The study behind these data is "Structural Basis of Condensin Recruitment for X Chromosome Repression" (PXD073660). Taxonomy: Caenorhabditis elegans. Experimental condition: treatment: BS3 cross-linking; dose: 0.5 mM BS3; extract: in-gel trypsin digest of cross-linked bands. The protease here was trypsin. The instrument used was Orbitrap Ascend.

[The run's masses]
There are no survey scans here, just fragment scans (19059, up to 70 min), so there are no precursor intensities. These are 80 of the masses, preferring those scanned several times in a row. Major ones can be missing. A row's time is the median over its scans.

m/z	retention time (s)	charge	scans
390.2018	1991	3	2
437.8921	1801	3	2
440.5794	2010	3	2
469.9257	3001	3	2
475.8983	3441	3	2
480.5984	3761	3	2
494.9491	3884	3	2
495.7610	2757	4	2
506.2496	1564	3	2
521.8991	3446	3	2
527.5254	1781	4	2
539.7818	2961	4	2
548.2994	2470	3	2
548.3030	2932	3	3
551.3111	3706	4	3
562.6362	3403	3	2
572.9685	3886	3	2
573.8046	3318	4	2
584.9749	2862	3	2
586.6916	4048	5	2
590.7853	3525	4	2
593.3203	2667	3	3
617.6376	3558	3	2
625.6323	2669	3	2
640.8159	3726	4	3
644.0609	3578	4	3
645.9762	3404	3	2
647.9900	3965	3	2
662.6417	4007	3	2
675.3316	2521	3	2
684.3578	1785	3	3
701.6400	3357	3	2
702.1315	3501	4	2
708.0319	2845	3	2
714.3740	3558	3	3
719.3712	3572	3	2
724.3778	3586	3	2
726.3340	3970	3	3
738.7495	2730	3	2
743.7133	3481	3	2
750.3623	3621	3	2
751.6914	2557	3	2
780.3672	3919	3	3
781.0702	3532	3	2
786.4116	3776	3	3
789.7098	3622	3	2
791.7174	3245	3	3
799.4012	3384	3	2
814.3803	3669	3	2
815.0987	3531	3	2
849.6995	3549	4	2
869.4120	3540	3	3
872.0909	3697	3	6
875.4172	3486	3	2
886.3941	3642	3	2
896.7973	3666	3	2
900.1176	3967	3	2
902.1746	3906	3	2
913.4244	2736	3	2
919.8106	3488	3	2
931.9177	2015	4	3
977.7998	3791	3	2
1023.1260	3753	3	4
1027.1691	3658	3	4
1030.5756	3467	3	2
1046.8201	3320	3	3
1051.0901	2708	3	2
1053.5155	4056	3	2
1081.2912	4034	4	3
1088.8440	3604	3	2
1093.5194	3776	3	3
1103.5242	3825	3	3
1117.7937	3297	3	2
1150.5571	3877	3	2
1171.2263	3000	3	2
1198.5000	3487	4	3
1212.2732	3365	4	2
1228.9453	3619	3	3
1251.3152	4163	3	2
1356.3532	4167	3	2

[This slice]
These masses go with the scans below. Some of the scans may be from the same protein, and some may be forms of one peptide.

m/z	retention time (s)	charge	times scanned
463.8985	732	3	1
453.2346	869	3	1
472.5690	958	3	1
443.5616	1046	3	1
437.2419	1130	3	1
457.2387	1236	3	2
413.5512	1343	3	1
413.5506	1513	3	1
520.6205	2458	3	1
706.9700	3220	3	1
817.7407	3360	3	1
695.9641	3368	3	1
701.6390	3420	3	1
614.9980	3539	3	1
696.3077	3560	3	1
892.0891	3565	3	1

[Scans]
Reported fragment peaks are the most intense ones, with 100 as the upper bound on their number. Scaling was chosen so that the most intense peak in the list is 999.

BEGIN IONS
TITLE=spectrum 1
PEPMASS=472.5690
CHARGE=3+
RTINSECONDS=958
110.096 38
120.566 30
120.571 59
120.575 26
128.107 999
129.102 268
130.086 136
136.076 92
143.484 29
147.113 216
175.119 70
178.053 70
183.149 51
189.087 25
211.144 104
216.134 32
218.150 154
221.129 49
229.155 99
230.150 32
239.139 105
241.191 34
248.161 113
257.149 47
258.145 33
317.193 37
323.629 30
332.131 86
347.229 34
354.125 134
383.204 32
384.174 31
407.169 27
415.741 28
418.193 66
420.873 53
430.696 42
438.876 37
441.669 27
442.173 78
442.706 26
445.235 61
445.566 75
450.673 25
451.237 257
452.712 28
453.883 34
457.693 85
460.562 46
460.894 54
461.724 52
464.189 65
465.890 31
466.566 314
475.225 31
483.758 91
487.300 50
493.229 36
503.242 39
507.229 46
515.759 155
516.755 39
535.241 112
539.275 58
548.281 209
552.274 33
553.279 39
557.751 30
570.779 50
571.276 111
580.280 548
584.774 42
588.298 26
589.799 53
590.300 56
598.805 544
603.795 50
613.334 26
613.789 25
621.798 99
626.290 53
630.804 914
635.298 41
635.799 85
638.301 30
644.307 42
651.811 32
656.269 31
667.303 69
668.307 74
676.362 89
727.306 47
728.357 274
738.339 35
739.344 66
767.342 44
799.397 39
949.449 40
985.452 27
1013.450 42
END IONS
Possible sequences: {"(ac)-LTENRHEM(ox)VTK": "good, 85%"}
Assigned peaks:
128.107 → a1
129.102 → y1-H2O
130.086 → y1-NH3
147.113 → y1
229.155 → a2
230.150 → y2-H2O
239.139 → b2-H2O
248.161 → y2
257.149 → b2
347.229 → y3
420.873 → y10^3+
451.237 → prec-CH4SO^3+
452.712 → b7-H2O^2+
461.724 → b7^2+
466.566 → prec-H2O^3+
483.758 → y8-CH4SO^2+
515.759 → y8^2+
535.241 → b8^2+
548.281 → y9-CH4SO^2+
571.276 → y9-H2O^2+
580.280 → y9^2+
584.774 → b9^2+
598.805 → y10-CH4SO^2+
621.798 → y10-H2O^2+
626.290 → b10-H2O^2+
630.804 → y10^2+
635.298 → b10^2+

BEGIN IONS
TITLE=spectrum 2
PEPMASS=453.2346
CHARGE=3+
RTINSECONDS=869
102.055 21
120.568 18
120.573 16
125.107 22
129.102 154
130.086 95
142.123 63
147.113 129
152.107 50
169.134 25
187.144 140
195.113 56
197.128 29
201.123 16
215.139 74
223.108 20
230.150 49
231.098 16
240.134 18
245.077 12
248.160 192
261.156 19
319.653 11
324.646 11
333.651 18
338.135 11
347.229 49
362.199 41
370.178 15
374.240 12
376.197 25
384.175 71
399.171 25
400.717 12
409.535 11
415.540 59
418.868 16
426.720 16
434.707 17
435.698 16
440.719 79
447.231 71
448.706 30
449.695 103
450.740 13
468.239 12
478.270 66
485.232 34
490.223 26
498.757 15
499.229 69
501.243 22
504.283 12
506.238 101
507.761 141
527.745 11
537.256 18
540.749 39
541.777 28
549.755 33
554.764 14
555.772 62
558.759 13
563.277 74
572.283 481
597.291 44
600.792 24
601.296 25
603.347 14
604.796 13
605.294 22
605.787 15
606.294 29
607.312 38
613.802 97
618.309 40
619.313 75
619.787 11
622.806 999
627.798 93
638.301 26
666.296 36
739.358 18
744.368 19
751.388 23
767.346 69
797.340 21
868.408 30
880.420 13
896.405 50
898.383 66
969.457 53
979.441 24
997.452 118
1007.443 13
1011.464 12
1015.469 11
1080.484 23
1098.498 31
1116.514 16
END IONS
Compared with scan 1, this peptide measures about 58.00 Da lighter. Recurring here: scan 1's y1, y2 and y3. Moved by the same mass, divided by the ion's charge: that scan's b8^2+ to 506.238, b9^2+ to 555.772, b10^2+ to 606.294.
Possible sequences: {"LTENRHEMVTK": "firm, 99%"}
Assigned peaks:
102.055 → Imm-E
129.102 → y1-H2O
130.086 → y1-NH3
147.113 → y1
187.144 → a2
197.128 → b2-H2O
201.123 → int(VT)
215.139 → b2
230.150 → y2-H2O
231.098 → int(TE)
248.160 → y2
347.229 → y3
376.197 → b6^2+
415.540 → y10^3+
440.719 → b7^2+
447.231 → prec-H2O^3+
450.740 → y7^2+
478.270 → y4
498.757 → y8-H2O^2+
501.243 → int(TENR)
506.238 → b8^2+
507.761 → y8^2+
537.256 → int(ENRH)
555.772 → b9^2+
563.277 → y9-H2O^2+
572.283 → y9^2+
606.294 → b10^2+
607.312 → y5
613.802 → y10-H2O^2+
622.806 → y10^2+
744.368 → y6
751.388 → b6
880.420 → b7
1011.464 → b8

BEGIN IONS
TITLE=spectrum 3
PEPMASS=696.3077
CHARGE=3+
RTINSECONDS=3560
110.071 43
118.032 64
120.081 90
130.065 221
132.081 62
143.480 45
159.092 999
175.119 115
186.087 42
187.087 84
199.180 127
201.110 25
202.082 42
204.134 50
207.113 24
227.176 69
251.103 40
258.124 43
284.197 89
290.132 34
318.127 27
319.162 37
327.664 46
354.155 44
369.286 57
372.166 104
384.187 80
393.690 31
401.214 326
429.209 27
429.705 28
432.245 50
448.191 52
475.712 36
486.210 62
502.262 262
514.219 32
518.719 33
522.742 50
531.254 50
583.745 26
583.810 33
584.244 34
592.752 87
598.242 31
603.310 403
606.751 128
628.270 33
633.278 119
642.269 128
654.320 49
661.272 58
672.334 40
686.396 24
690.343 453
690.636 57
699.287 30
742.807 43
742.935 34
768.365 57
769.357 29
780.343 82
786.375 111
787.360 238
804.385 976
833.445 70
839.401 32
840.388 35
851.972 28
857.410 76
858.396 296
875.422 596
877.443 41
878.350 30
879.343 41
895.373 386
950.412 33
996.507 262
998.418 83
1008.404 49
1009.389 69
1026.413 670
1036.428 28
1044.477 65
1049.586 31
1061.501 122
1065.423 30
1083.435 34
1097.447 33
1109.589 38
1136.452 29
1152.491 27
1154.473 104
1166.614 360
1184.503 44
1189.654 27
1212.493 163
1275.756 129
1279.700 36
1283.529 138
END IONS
Possible sequences: {"SFHNFFDMWANSTTPER": "firm, 99%"}
Assigned peaks:
110.071 → Imm-H
120.081 → Imm-F
159.092 → Imm-W
175.119 → y1
186.087 → int(AN)
201.110 → y3^2+
202.082 → int(NS)
207.113 → a2
258.124 → int(WA)
290.132 → int(STT)
318.127 → int(MW)
354.155 → b3-H2O
372.166 → b3
384.187 → y3-NH3
393.690 → y7-H2O^2+
401.214 → y3
429.209 → y8-H2O^2+
429.705 → y8-NH3^2+
448.191 → b7^2+
486.210 → b4
502.262 → y4
522.742 → y9-NH3^2+
531.254 → y9^2+
598.242 → b9-NH3^2+
603.310 → y5
606.751 → b9^2+
633.278 → b5
642.269 → b10^2+
672.334 → y6-H2O
690.343 → y6
690.636 → prec-NH3^3+
699.287 → b11^2+
742.807 → b12^2+
780.343 → b6
786.375 → y7-H2O
787.360 → y7-NH3
804.385 → y7
857.410 → y8-H2O
858.396 → y8-NH3
875.422 → y8
878.350 → b7-NH3
895.373 → b7
998.418 → a8
1008.404 → b8-H2O
1009.389 → b8-NH3
1026.413 → b8
1044.477 → y9-NH3
1061.501 → y9
1184.503 → a9
1212.493 → b9
1283.529 → b10

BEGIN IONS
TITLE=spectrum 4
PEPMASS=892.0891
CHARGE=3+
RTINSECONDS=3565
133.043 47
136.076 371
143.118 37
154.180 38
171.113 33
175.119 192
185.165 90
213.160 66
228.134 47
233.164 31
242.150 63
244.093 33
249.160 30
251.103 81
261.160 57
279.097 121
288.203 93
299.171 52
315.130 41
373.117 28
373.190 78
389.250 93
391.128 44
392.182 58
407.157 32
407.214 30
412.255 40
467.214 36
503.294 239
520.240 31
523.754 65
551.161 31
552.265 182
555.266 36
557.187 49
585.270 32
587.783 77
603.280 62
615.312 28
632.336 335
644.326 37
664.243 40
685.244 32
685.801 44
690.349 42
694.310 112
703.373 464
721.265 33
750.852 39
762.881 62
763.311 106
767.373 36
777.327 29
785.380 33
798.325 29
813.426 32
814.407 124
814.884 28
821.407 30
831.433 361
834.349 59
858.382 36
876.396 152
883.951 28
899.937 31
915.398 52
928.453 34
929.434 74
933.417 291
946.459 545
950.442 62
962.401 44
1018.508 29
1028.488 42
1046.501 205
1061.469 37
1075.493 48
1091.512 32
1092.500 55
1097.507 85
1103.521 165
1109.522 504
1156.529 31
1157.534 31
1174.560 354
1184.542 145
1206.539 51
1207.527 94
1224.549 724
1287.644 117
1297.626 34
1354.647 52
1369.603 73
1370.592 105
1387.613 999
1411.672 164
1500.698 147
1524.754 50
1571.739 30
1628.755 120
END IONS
Possible sequences: {"VLC(cam)TEC(cam)IGIGAIYDYDQAENTLR": "firm, 99%"}
Assigned peaks:
133.043 → Imm-C(cam)
136.076 → Imm-Y
143.118 → int(IG-CO)
171.113 → int(IG)
175.119 → y1
185.165 → a2
213.160 → b2
228.134 → int(GIG)
242.150 → int(IGA)
244.093 → int(DQ)
251.103 → int(YD-CO)
279.097 → int(YD)
288.203 → y2
299.171 → int(GIGA)
315.130 → int(DQA)
373.117 → int(C(cam)TE-H2O)
373.190 → b3
389.250 → y3
391.128 → int(C(cam)TE)
392.182 → int(IYD)
407.157 → int(YDQ)
407.214 → y7-H2O^2+
503.294 → y4
551.161 → int(C(cam)TEC(cam))
555.266 → y9^2+
557.187 → int(YDYD)
585.270 → b5-H2O
603.280 → b5
615.312 → y5-NH3
632.336 → y5
685.801 → y11-NH3^2+
694.310 → y11^2+
703.373 → y6
750.852 → y12^2+
763.311 → b6
813.426 → y7-H2O
814.407 → y7-NH3
814.884 → y14^2+
831.433 → y7
858.382 → b7-H2O
876.396 → b7
899.937 → y16^2+
915.398 → b8-H2O
928.453 → y8-H2O
929.434 → y8-NH3
933.417 → b8
946.459 → y8
1018.508 → a9
1028.488 → b9-H2O
1046.501 → b9
1091.512 → y9-H2O
1092.500 → y9-NH3
1103.521 → b10
1109.522 → y9
1174.560 → b11
1206.539 → y10-H2O
1207.527 → y10-NH3
1224.549 → y10
1287.644 → b12
1369.603 → y11-H2O
1370.592 → y11-NH3
1387.613 → y11
1500.698 → y12
1571.739 → y13
1628.755 → y14

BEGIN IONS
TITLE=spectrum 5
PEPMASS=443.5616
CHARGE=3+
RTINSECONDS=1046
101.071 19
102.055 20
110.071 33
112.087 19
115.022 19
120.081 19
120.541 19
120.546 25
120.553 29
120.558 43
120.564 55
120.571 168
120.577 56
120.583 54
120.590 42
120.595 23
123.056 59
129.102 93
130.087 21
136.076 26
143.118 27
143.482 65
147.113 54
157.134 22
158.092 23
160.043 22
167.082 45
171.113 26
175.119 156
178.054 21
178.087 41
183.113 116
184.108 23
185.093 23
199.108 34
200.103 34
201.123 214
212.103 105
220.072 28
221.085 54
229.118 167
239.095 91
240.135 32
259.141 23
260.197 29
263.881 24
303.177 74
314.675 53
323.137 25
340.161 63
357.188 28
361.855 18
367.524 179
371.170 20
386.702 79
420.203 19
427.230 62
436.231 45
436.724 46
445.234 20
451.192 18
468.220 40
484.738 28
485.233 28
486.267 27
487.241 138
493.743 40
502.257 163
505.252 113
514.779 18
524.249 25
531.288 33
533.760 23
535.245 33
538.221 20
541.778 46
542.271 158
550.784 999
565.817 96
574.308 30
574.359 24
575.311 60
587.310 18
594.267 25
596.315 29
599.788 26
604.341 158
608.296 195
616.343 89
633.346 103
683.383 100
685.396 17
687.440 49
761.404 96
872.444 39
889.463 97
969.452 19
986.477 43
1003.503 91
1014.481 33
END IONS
Possible sequences: {"IDPNQQKW(ox)QR": "good, 90%"}
Assigned peaks:
101.071 → Imm-Q
112.087 → Imm-R-NH3
158.092 → y1-NH3
175.119 → y1
184.108 → int(PN-CO)
201.123 → a2
212.103 → int(PN)
229.118 → b2
303.177 → y2
340.161 → int(PNQ)
367.524 → y8^3+
371.170 → int(NQQ)
436.724 → y6-NH3^2+
445.234 → y6^2+
468.220 → int(PNQQ)
487.241 → y3-H2O
493.743 → y7-NH3^2+
502.257 → y7^2+
505.252 → y3
542.271 → y8-NH3^2+
550.784 → y8^2+
596.315 → int(PNQQK)
599.788 → y9-NH3^2+
608.296 → y9^2+
633.346 → y4
761.404 → y5
872.444 → y6-NH3
889.463 → y6
986.477 → y7-NH3
1003.503 → y7

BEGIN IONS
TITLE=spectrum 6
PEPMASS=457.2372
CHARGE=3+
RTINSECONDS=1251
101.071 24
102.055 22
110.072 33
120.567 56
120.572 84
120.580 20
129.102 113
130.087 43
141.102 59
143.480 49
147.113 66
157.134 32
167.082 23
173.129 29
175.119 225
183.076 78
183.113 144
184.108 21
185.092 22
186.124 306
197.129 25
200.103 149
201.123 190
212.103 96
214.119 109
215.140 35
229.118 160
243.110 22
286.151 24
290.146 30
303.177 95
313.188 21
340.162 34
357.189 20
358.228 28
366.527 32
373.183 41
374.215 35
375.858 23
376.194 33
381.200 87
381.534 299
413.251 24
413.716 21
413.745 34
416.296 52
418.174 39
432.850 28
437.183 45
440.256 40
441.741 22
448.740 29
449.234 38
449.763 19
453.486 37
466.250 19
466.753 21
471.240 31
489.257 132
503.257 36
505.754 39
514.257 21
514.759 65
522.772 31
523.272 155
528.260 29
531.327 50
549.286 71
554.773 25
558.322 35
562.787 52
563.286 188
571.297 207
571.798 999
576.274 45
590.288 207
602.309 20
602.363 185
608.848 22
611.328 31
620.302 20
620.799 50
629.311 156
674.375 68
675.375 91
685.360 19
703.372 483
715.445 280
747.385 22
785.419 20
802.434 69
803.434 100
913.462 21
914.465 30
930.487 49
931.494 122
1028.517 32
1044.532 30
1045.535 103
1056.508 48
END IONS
Relative to scan 5, the neutral mass is about 41.03 Da heavier. Shared peaks include that scan's b2, y1 and y2. Shifted by that mass, divided by the ion's charge: that scan's y4 to 674.375, y5 to 802.434, y6 to 930.487, y7 to 1044.532, y7^2+ to 522.772.
Possible sequences: {"IDPNQQK(cam)WQR": "good, 90%"}
Assigned peaks:
101.071 → Imm-Q
175.119 → y1
201.123 → a2
229.118 → b2
286.151 → y2-NH3
303.177 → y2
381.200 → y8^3+
489.257 → y3
514.257 → y7-NH3^2+
522.772 → y7^2+
562.787 → y8-NH3^2+
571.297 → y8^2+
620.302 → y9-NH3^2+
674.375 → y4
802.434 → y5
913.462 → y6-NH3
930.487 → y6
1044.532 → y7

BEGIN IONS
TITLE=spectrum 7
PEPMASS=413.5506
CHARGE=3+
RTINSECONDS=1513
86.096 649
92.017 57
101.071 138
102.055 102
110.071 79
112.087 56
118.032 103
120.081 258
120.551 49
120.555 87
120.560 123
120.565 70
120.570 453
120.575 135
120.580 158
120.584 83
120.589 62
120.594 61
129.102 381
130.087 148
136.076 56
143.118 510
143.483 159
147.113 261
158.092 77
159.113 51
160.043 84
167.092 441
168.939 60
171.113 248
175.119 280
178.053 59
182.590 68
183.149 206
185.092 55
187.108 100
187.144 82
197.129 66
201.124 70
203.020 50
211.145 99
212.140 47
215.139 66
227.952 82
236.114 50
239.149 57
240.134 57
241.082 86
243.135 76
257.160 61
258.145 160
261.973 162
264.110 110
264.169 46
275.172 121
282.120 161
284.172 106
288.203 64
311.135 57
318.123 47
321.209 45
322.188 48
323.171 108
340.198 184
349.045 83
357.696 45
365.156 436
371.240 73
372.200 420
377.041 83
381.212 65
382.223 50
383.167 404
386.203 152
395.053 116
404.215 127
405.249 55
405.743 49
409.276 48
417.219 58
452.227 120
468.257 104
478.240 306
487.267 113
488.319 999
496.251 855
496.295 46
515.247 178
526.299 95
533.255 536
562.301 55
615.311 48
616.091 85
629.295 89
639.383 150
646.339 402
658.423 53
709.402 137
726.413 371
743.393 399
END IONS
Possible sequences: {"(cam)-HSTLPLEEQK": "tentative, 55%", "H(cam)STLPLEEQK": "speculative, 20%"}
Too few site-determining ions to place the modification firmly.
Assigned peaks (best match):
86.096 → Imm-L/I
101.071 → Imm-Q
102.055 → Imm-E
110.071 → Imm-H
129.102 → y1-H2O
130.087 → y1-NH3
147.113 → y1
167.092 → a1
183.149 → int(LP-CO)
187.144 → int(TL-CO)
197.129 → int(TL-H2O)
211.145 → int(LP)
215.139 → int(TL)
243.135 → int(LE)
257.160 → y2-H2O
258.145 → y2-NH3
264.110 → b2-H2O
275.172 → y2
282.120 → b2
365.156 → b3-H2O
372.200 → y6^2+
383.167 → b3
386.203 → y3-H2O
404.215 → y3
468.257 → a4
478.240 → b4-H2O
496.251 → b4
515.247 → y4-H2O
533.255 → y4
646.339 → y5
743.393 → y6

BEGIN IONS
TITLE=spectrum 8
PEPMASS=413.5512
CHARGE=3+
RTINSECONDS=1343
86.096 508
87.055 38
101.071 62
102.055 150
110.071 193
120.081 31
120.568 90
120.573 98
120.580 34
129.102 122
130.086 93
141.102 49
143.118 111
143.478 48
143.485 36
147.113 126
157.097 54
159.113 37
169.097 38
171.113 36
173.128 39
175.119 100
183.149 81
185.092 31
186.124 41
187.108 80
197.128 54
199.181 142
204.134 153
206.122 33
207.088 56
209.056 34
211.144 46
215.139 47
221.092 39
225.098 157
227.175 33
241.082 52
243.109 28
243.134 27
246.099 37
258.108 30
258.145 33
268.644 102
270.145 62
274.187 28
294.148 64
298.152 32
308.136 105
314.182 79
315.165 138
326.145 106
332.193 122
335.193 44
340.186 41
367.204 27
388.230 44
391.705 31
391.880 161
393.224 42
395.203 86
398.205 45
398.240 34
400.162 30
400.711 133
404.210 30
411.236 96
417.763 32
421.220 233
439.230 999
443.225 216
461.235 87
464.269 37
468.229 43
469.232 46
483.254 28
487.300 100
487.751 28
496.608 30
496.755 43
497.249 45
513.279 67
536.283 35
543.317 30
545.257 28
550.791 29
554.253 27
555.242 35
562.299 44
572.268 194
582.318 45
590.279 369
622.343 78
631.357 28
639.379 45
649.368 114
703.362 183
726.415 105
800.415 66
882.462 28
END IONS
Possible sequences: {"HSTLPLEEQK(cam)": "fair, 70%"}
Assigned peaks:
86.096 → Imm-L/I
101.071 → Imm-Q
102.055 → Imm-E
110.071 → Imm-H
183.149 → int(LP-CO)
186.124 → y1-H2O
187.108 → y1-NH3
197.128 → int(TL-H2O)
204.134 → y1
207.088 → b2-H2O
211.144 → int(LP)
215.139 → int(TL)
225.098 → b2
243.134 → int(LE)
258.108 → int(EQ)
268.644 → b5^2+
298.152 → a3
308.136 → b3-H2O
314.182 → y2-H2O
315.165 → y2-NH3
326.145 → b3
332.193 → y2
340.186 → int(PLE)
391.705 → y6-H2O^2+
400.711 → y6^2+
411.236 → a4
421.220 → b4-H2O
439.230 → b4
443.225 → y3-H2O
461.235 → y3
469.232 → int(PLEE)
536.283 → b5
572.268 → y4-H2O
590.279 → y4
631.357 → b6-H2O
649.368 → b6
703.362 → y5
800.415 → y6

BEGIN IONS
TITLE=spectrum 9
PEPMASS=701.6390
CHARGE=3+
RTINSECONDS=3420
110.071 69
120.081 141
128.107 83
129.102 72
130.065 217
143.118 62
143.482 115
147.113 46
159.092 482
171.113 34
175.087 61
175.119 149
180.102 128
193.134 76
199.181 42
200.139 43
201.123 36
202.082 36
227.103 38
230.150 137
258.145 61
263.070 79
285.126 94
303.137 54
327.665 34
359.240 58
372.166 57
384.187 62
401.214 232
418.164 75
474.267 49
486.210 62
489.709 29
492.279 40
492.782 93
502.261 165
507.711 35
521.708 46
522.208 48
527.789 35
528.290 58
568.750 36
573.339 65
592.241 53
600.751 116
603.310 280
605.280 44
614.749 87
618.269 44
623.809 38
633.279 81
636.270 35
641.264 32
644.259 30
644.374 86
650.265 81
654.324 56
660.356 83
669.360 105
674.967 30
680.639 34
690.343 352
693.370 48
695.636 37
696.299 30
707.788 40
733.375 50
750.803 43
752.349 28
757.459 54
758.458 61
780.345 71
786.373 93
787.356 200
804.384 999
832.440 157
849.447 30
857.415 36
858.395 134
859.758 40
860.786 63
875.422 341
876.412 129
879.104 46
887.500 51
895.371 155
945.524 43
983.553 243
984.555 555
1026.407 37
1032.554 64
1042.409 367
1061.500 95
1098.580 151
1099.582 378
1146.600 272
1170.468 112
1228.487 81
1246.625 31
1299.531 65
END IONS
Compared with scan 3, this peptide measures about 15.99 Da heavier. Shared peaks include scan 3's y1, y3, y4, y5, y6, y7, y8 and y9. Shifted by that mass, divided by the ion's charge: scan 3's b8 to 1042.409, b9 to 1228.487, b9^2+ to 614.749, b10 to 1299.531, b10^2+ to 650.265.
Possible sequences: {"SFHNFFDM(ox)WANSTTPER": "firm, 99%"}
Assigned peaks:
110.071 → Imm-H
120.081 → Imm-F
159.092 → Imm-W
175.119 → y1
202.082 → int(NS)
227.103 → int(PE)
263.070 → int(DM(ox))
372.166 → b3
384.187 → y3-NH3
401.214 → y3
486.210 → b4
502.261 → y4
521.708 → b8^2+
522.208 → b8^2+ isotope
603.310 → y5
605.280 → a5
614.749 → b9^2+
633.279 → b5
641.264 → b10-H2O^2+
650.265 → b10^2+
690.343 → y6
695.636 → prec-H2O^3+
750.803 → b12^2+
752.349 → a6
780.345 → b6
786.373 → y7-H2O
787.356 → y7-NH3
804.384 → y7
857.415 → y8-H2O
858.395 → y8-NH3
875.422 → y8
895.371 → b7
1042.409 → b8
1061.500 → y9
1228.487 → b9
1299.531 → b10

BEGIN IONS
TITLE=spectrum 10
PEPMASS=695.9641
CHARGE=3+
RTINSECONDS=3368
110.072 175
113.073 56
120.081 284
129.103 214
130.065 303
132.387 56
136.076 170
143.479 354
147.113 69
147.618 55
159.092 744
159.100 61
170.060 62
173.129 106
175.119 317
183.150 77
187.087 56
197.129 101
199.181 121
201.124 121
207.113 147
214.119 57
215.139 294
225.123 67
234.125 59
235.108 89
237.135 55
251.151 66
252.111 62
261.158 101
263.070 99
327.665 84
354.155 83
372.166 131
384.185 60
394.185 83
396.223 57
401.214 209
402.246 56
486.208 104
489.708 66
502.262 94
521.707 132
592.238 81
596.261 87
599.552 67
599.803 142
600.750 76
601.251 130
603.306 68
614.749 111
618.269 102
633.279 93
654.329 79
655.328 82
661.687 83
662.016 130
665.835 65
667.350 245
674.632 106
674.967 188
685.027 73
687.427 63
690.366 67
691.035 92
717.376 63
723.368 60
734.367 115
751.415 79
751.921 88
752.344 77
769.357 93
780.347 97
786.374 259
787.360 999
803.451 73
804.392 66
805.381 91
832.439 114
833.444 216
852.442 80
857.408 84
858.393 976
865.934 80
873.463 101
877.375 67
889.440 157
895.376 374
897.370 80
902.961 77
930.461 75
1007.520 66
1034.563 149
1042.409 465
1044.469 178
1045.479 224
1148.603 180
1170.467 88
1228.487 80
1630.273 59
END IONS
Compared with scan 9, the neutral mass is about 17.02 Da lighter. Recurring here: scan 9's b8, b8^2+, b9, b9^2+, y1, y3, y4 and y5. Moved by the same mass: that scan's y7 to 787.360, y8 to 858.393, y9 to 1044.469.
Possible sequences: {"SFHNFFDM(ox)WAN(-nh3)STTPER": "fair, 70%"}
Assigned peaks:
110.072 → Imm-H
120.081 → Imm-F
159.092 → Imm-W
175.119 → y1
207.113 → a2
235.108 → b2
252.111 → int(HN)
263.070 → int(DM(ox))
354.155 → b3-H2O
372.166 → b3
384.185 → y3-NH3
394.185 → y7^2+
401.214 → y3
486.208 → b4
502.262 → y4
521.707 → b8^2+
596.261 → y10^2+
603.306 → y5
614.749 → b9^2+
633.279 → b5
674.632 → prec-CH4SO^3+
674.967 → prec-CH4SO^3+ isotope
769.357 → y7-H2O
780.347 → b6
787.360 → y7
858.393 → y8
877.375 → b7-H2O
895.376 → b7
1042.409 → b8
1044.469 → y9
1045.479 → y9 isotope
1228.487 → b9

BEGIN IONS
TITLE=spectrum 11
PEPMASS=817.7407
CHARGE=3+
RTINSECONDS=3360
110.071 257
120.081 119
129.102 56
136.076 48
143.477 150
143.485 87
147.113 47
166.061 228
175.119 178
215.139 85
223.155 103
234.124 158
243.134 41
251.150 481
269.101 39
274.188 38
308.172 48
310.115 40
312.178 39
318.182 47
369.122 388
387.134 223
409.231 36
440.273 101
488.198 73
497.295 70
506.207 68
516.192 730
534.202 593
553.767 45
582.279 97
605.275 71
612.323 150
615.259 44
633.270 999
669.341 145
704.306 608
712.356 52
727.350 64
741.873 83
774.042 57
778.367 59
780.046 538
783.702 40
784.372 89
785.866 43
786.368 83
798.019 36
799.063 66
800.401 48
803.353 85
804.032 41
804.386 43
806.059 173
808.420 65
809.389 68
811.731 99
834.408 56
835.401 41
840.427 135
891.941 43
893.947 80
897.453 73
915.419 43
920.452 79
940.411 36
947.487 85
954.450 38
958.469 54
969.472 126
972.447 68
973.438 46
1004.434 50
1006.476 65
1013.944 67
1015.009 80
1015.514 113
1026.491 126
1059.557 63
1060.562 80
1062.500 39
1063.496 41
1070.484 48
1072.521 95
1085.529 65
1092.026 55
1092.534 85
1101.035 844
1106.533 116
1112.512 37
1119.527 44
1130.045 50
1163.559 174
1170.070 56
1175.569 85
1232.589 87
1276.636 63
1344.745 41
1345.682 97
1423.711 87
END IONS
Possible sequences: {"IHGDLESYIFLH(cam)ELDGDKHR": "speculative, 35%", "IHGDLESYIFLHELDGDK(cam)HR": "speculative, 15%", "IHGDLESYIFLHELDGD(cam)KHR": "speculative, 15%"}
Too few site-determining ions to place the modification firmly.
Assigned peaks (best match):
110.071 → Imm-H
120.081 → Imm-F
136.076 → Imm-Y
175.119 → y1
223.155 → a2
251.150 → b2
308.172 → b3
310.115 → int(HGD)
312.178 → y2
440.273 → y3
582.279 → y9^2+
612.323 → y5
712.356 → y11^2+
727.350 → y6
741.873 → b12^2+
780.046 → y19^3+
811.731 → prec-H2O^3+
840.427 → y7
893.947 → y14^2+
915.419 → b8
920.452 → b15^2+
958.469 → y15^2+
969.472 → y8
1006.476 → b17^2+
1015.009 → y16^2+
1015.514 → y16^2+ isotope
1072.521 → y17^2+
1092.026 → y18-H2O^2+
1092.534 → y18-NH3^2+
1101.035 → y18^2+
1130.045 → b19-H2O^2+
1163.559 → y9
1175.569 → b10
1276.636 → y10
1423.711 → y11

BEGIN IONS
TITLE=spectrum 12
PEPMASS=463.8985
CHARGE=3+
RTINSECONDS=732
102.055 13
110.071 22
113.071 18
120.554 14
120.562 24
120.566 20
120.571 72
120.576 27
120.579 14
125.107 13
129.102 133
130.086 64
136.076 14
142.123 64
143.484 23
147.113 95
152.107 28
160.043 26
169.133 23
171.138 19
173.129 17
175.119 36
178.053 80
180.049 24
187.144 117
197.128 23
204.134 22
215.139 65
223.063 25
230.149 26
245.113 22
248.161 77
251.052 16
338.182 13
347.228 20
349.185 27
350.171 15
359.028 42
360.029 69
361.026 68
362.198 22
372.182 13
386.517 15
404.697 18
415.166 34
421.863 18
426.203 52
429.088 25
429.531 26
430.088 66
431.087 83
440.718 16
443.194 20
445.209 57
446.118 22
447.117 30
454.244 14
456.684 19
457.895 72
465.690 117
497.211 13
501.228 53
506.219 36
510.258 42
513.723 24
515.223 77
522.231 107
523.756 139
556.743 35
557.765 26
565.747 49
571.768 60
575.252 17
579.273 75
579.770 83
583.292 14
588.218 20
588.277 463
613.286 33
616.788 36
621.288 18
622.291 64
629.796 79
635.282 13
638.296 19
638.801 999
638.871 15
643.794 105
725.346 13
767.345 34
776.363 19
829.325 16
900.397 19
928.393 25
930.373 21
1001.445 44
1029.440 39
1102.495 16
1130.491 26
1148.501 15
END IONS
Against scan 2, the neutral mass is about 31.99 Da heavier. The peaks in common include scan 2's b2, b7^2+, y1, y2 and y3. Moved by the same mass, divided by the ion's charge: scan 2's b8^2+ to 522.231, b9^2+ to 571.768, b10^2+ to 622.291, y4 to 510.258, y6 to 776.363.
Possible sequences: {"LTENRHEM(diox)VTK": "good, 90%"}
Assigned peaks:
102.055 → Imm-E
110.071 → Imm-H
129.102 → y1-H2O
130.086 → y1-NH3
147.113 → y1
187.144 → a2
197.128 → b2-H2O
215.139 → b2
230.149 → y2-H2O
248.161 → y2
347.228 → y3
426.203 → y10^3+
440.718 → b7^2+
457.895 → prec-H2O^3+
510.258 → y4
513.723 → b8-NH3^2+
522.231 → b8^2+
523.756 → y8^2+
571.768 → b9^2+
579.273 → y9-H2O^2+
579.770 → y9-NH3^2+
588.277 → y9^2+
613.286 → b10-H2O^2+
621.288 → y5-H2O
622.291 → b10^2+
629.796 → y10-H2O^2+
638.801 → y10^2+
776.363 → y6

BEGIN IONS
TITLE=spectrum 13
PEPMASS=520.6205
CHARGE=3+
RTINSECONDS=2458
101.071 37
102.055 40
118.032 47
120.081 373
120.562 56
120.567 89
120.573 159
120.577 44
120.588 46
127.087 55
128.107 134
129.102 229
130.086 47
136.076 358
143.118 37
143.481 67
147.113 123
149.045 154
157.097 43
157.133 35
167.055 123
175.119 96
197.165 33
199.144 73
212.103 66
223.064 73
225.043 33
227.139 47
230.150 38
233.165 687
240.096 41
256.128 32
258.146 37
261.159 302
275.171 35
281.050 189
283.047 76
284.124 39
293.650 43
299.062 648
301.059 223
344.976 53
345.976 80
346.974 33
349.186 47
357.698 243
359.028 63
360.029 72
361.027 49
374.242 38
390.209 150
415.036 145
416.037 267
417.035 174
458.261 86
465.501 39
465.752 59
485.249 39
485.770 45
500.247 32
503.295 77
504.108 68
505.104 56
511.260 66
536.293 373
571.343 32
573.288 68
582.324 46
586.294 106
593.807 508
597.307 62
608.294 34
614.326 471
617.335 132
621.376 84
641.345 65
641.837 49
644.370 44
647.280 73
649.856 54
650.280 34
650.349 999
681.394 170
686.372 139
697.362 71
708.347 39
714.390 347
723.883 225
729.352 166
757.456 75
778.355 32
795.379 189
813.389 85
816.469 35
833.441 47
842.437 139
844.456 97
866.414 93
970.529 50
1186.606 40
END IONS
Possible sequences: {"LFLN(deam)TKIDPNQQK": "firm, 99%"}
Assigned peaks:
101.071 → Imm-Q
120.081 → Imm-F
129.102 → y1-H2O
130.086 → y1-NH3
147.113 → y1
233.165 → a2
258.146 → y2-NH3
261.159 → b2
275.171 → y2
374.242 → b3
458.261 → int(LN(deam)TK)
485.770 → y8^2+
500.247 → y4-NH3
536.293 → y9^2+
573.288 → b5-NH3
593.807 → y10^2+
614.326 → y5
641.345 → y11-H2O^2+
641.837 → y11-NH3^2+
650.349 → y11^2+
723.883 → y12^2+
729.352 → y6
842.437 → y7
970.529 → y8
1186.606 → y10

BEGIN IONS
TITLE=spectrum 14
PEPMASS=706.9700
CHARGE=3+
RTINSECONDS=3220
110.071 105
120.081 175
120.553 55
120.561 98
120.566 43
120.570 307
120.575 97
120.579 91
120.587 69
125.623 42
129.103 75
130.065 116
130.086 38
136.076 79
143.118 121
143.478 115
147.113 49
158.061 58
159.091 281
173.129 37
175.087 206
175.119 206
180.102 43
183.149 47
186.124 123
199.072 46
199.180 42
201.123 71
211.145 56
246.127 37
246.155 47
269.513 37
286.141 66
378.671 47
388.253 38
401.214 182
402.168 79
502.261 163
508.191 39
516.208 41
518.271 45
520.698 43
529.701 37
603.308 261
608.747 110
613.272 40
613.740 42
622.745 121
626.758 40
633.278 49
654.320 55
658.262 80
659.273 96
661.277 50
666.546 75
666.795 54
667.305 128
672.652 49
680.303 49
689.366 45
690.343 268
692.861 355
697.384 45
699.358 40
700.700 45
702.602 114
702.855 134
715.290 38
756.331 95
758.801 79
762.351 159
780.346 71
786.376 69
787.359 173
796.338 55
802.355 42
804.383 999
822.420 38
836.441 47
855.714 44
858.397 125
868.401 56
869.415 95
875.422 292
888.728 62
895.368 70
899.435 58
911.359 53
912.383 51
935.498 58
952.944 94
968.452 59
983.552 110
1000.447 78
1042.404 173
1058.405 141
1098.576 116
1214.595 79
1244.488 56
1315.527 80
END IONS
Relative to scan 3, the neutral mass is about 31.99 Da heavier. Recurring here: scan 3's b7, y1, y3, y4, y5, y6, y7 and y8. Moved by the same mass, divided by the ion's charge: scan 3's b8 to 1058.405, b9 to 1244.488, b9^2+ to 622.745, b10 to 1315.527, b10^2+ to 658.262.
Possible sequences: {"SFHNFFDM(diox)WANSTTPER": "good, 90%"}
Assigned peaks:
110.071 → Imm-H
120.081 → Imm-F
159.091 → Imm-W
175.119 → y1
401.214 → y3
502.261 → y4
520.698 → b8-H2O^2+
529.701 → b8^2+
603.308 → y5
613.740 → b9-H2O^2+
622.745 → b9^2+
633.278 → b5
658.262 → b10^2+
661.277 → y11-H2O^2+
690.343 → y6
715.290 → b11^2+
758.801 → b12^2+
780.346 → b6
786.376 → y7-H2O
787.359 → y7-NH3
804.383 → y7
858.397 → y8-NH3
875.422 → y8
895.368 → b7
1058.405 → b8
1244.488 → b9
1315.527 → b10

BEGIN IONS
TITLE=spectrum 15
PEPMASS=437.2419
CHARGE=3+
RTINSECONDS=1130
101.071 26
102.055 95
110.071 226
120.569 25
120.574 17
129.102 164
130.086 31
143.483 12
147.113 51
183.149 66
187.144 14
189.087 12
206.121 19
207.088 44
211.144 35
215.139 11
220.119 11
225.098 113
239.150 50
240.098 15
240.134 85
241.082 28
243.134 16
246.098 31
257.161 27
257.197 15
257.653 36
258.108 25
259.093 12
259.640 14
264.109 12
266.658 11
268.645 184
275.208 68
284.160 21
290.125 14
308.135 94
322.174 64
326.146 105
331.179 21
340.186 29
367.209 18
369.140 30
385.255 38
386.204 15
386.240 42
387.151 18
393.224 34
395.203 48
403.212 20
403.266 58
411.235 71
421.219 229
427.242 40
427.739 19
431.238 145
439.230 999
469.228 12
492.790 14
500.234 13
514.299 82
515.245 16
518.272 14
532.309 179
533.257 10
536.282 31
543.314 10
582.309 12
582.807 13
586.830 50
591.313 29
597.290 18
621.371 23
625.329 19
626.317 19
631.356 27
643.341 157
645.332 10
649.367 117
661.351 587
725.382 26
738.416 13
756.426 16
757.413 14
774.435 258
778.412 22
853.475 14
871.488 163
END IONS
Possible sequences: {"HSTLPLEEQKK": "firm, 99%"}
Assigned peaks:
101.071 → Imm-Q
102.055 → Imm-E
110.071 → Imm-H
129.102 → y1-H2O
130.086 → y1-NH3
147.113 → y1
183.149 → int(LP-CO)
187.144 → int(TL-CO)
189.087 → int(ST)
207.088 → b2-H2O
211.144 → int(LP)
215.139 → int(TL)
220.119 → b4^2+
225.098 → b2
240.098 → int(EQ-H2O)
241.082 → int(EE-H2O)
243.134 → int(LE)
257.161 → int(QK)
257.197 → y2-H2O
257.653 → y4-H2O^2+
258.108 → int(EQ)
259.093 → int(EE)
259.640 → b5-H2O^2+
266.658 → y4^2+
268.645 → b5^2+
275.208 → y2
308.135 → b3-H2O
322.174 → y5-H2O^2+
326.146 → b3
331.179 → y5^2+
340.186 → int(PLE)
369.140 → int(EEQ-H2O)
385.255 → y3-H2O
386.204 → int(EQK)
386.240 → y3-NH3
387.151 → int(EEQ)
403.266 → y3
411.235 → a4
421.219 → b4-H2O
427.242 → y7-H2O^2+
427.739 → y7-NH3^2+
431.238 → prec-H2O^3+
439.230 → b4
469.228 → int(PLEE)
492.790 → y8^2+
500.234 → int(LEEQ)
514.299 → y4-H2O
515.245 → int(EEQK)
518.272 → b5-H2O
532.309 → y4
536.282 → b5
543.314 → y9^2+
582.309 → b10^2+
582.807 → b10^2+ isotope
586.830 → y10^2+
597.290 → int(PLEEQ)
621.371 → a6
631.356 → b6-H2O
643.341 → y5-H2O
649.367 → b6
661.351 → y5
725.382 → int(PLEEQK)
756.426 → y6-H2O
757.413 → y6-NH3
774.435 → y6
778.412 → b7
853.475 → y7-H2O
871.488 → y7

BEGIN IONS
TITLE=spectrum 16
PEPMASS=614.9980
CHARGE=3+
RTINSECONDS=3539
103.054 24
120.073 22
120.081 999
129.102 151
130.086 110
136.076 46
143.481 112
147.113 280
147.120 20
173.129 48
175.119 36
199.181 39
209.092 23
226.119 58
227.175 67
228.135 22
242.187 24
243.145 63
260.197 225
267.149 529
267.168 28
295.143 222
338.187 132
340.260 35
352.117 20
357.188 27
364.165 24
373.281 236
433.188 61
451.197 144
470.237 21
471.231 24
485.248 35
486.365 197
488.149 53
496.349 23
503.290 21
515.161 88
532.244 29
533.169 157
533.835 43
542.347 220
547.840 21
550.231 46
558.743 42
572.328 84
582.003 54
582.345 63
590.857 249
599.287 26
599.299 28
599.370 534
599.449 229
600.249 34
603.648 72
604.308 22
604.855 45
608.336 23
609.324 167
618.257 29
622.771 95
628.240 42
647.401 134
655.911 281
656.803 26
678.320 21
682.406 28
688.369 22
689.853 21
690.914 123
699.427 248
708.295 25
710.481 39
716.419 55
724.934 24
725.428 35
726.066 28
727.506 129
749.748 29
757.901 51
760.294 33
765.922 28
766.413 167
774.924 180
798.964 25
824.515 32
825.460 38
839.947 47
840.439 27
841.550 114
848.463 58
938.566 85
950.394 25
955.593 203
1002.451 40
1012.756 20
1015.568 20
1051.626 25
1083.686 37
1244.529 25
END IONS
Possible sequences: {"FFC(triox)SINKNNQLLLIK": "good, 90%"}
Assigned peaks:
120.081 → Imm-F
129.102 → y1-H2O
130.086 → y1-NH3
147.113 → y1
199.181 → int(LL-CO)
227.175 → int(LL)
228.135 → int(IN)
242.187 → y2-H2O
243.145 → int(NK)
260.197 → y2
267.149 → a2
295.143 → b2
340.260 → int(LLL)
352.117 → int(C(triox)SI)
357.188 → int(NKN)
373.281 → y3
470.237 → int(NNQL)
471.231 → int(NKNN)
485.248 → int(KNNQ)
486.365 → y4
515.161 → b4-H2O
533.169 → b4
533.835 → y9-NH3^2+
542.347 → y9^2+
550.231 → b9-NH3^2+
558.743 → b9^2+
590.857 → y10-NH3^2+
599.370 → y10^2+
599.449 → y5
609.324 → prec-NH3^3+
622.771 → b10^2+
628.240 → b5-H2O
647.401 → y11-NH3^2+
655.911 → y11^2+
690.914 → y12-NH3^2+
699.427 → y12^2+
710.481 → y6-NH3
727.506 → y6
760.294 → b6
765.922 → y13-H2O^2+
766.413 → y13-NH3^2+
774.924 → y13^2+
824.515 → y7-NH3
841.550 → y7
848.463 → y14^2+
938.566 → y8-NH3
955.593 → y8
1083.686 → y9
1244.529 → b10

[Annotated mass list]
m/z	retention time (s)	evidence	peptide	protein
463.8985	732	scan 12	LTENRHEM(diox)VTK	capg-1
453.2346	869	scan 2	LTENRHEMVTK	capg-1
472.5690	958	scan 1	(ac)-LTENRHEM(ox)VTK	capg-1
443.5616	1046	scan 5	IDPNQQKW(ox)QR	capg-1
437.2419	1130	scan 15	HSTLPLEEQKK	capg-1
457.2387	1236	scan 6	IDPNQQK(cam)WQR	capg-1
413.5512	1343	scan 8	HSTLPLEEQK(cam) (uncertain)	capg-1, if the peptide is right
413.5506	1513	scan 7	(cam)-HSTLPLEEQK (uncertain)	capg-1, if the peptide is right
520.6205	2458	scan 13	LFLN(deam)TKIDPNQQK	capg-1
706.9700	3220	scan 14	SFHNFFDM(diox)WANSTTPER	capg-1
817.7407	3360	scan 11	IHGDLESYIFLH(cam)ELDGDKHR (only a guess)	capg-1, if the peptide is right
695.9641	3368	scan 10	SFHNFFDM(ox)WAN(-nh3)STTPER (uncertain)	capg-1, if the peptide is right
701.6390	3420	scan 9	SFHNFFDM(ox)WANSTTPER	capg-1
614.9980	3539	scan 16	FFC(triox)SINKNNQLLLIK	capg-1
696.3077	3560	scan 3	SFHNFFDMWANSTTPER	capg-1
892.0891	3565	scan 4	VLC(cam)TEC(cam)IGIGAIYDYDQAENTLR	capg-1

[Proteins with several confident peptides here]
- Scans 1, 2, 3, 4, 5, 6, 9, 12, 13, 14, 15 and 16: 7 peptides of Condensin complex subunit capg-1 (capg-1, G5EFJ4). These scans cover residues 735-757, 832-847, 878-920 and 934-944 of its 1153 residues. Scans 7, 8, 10 and 11 may belong here too.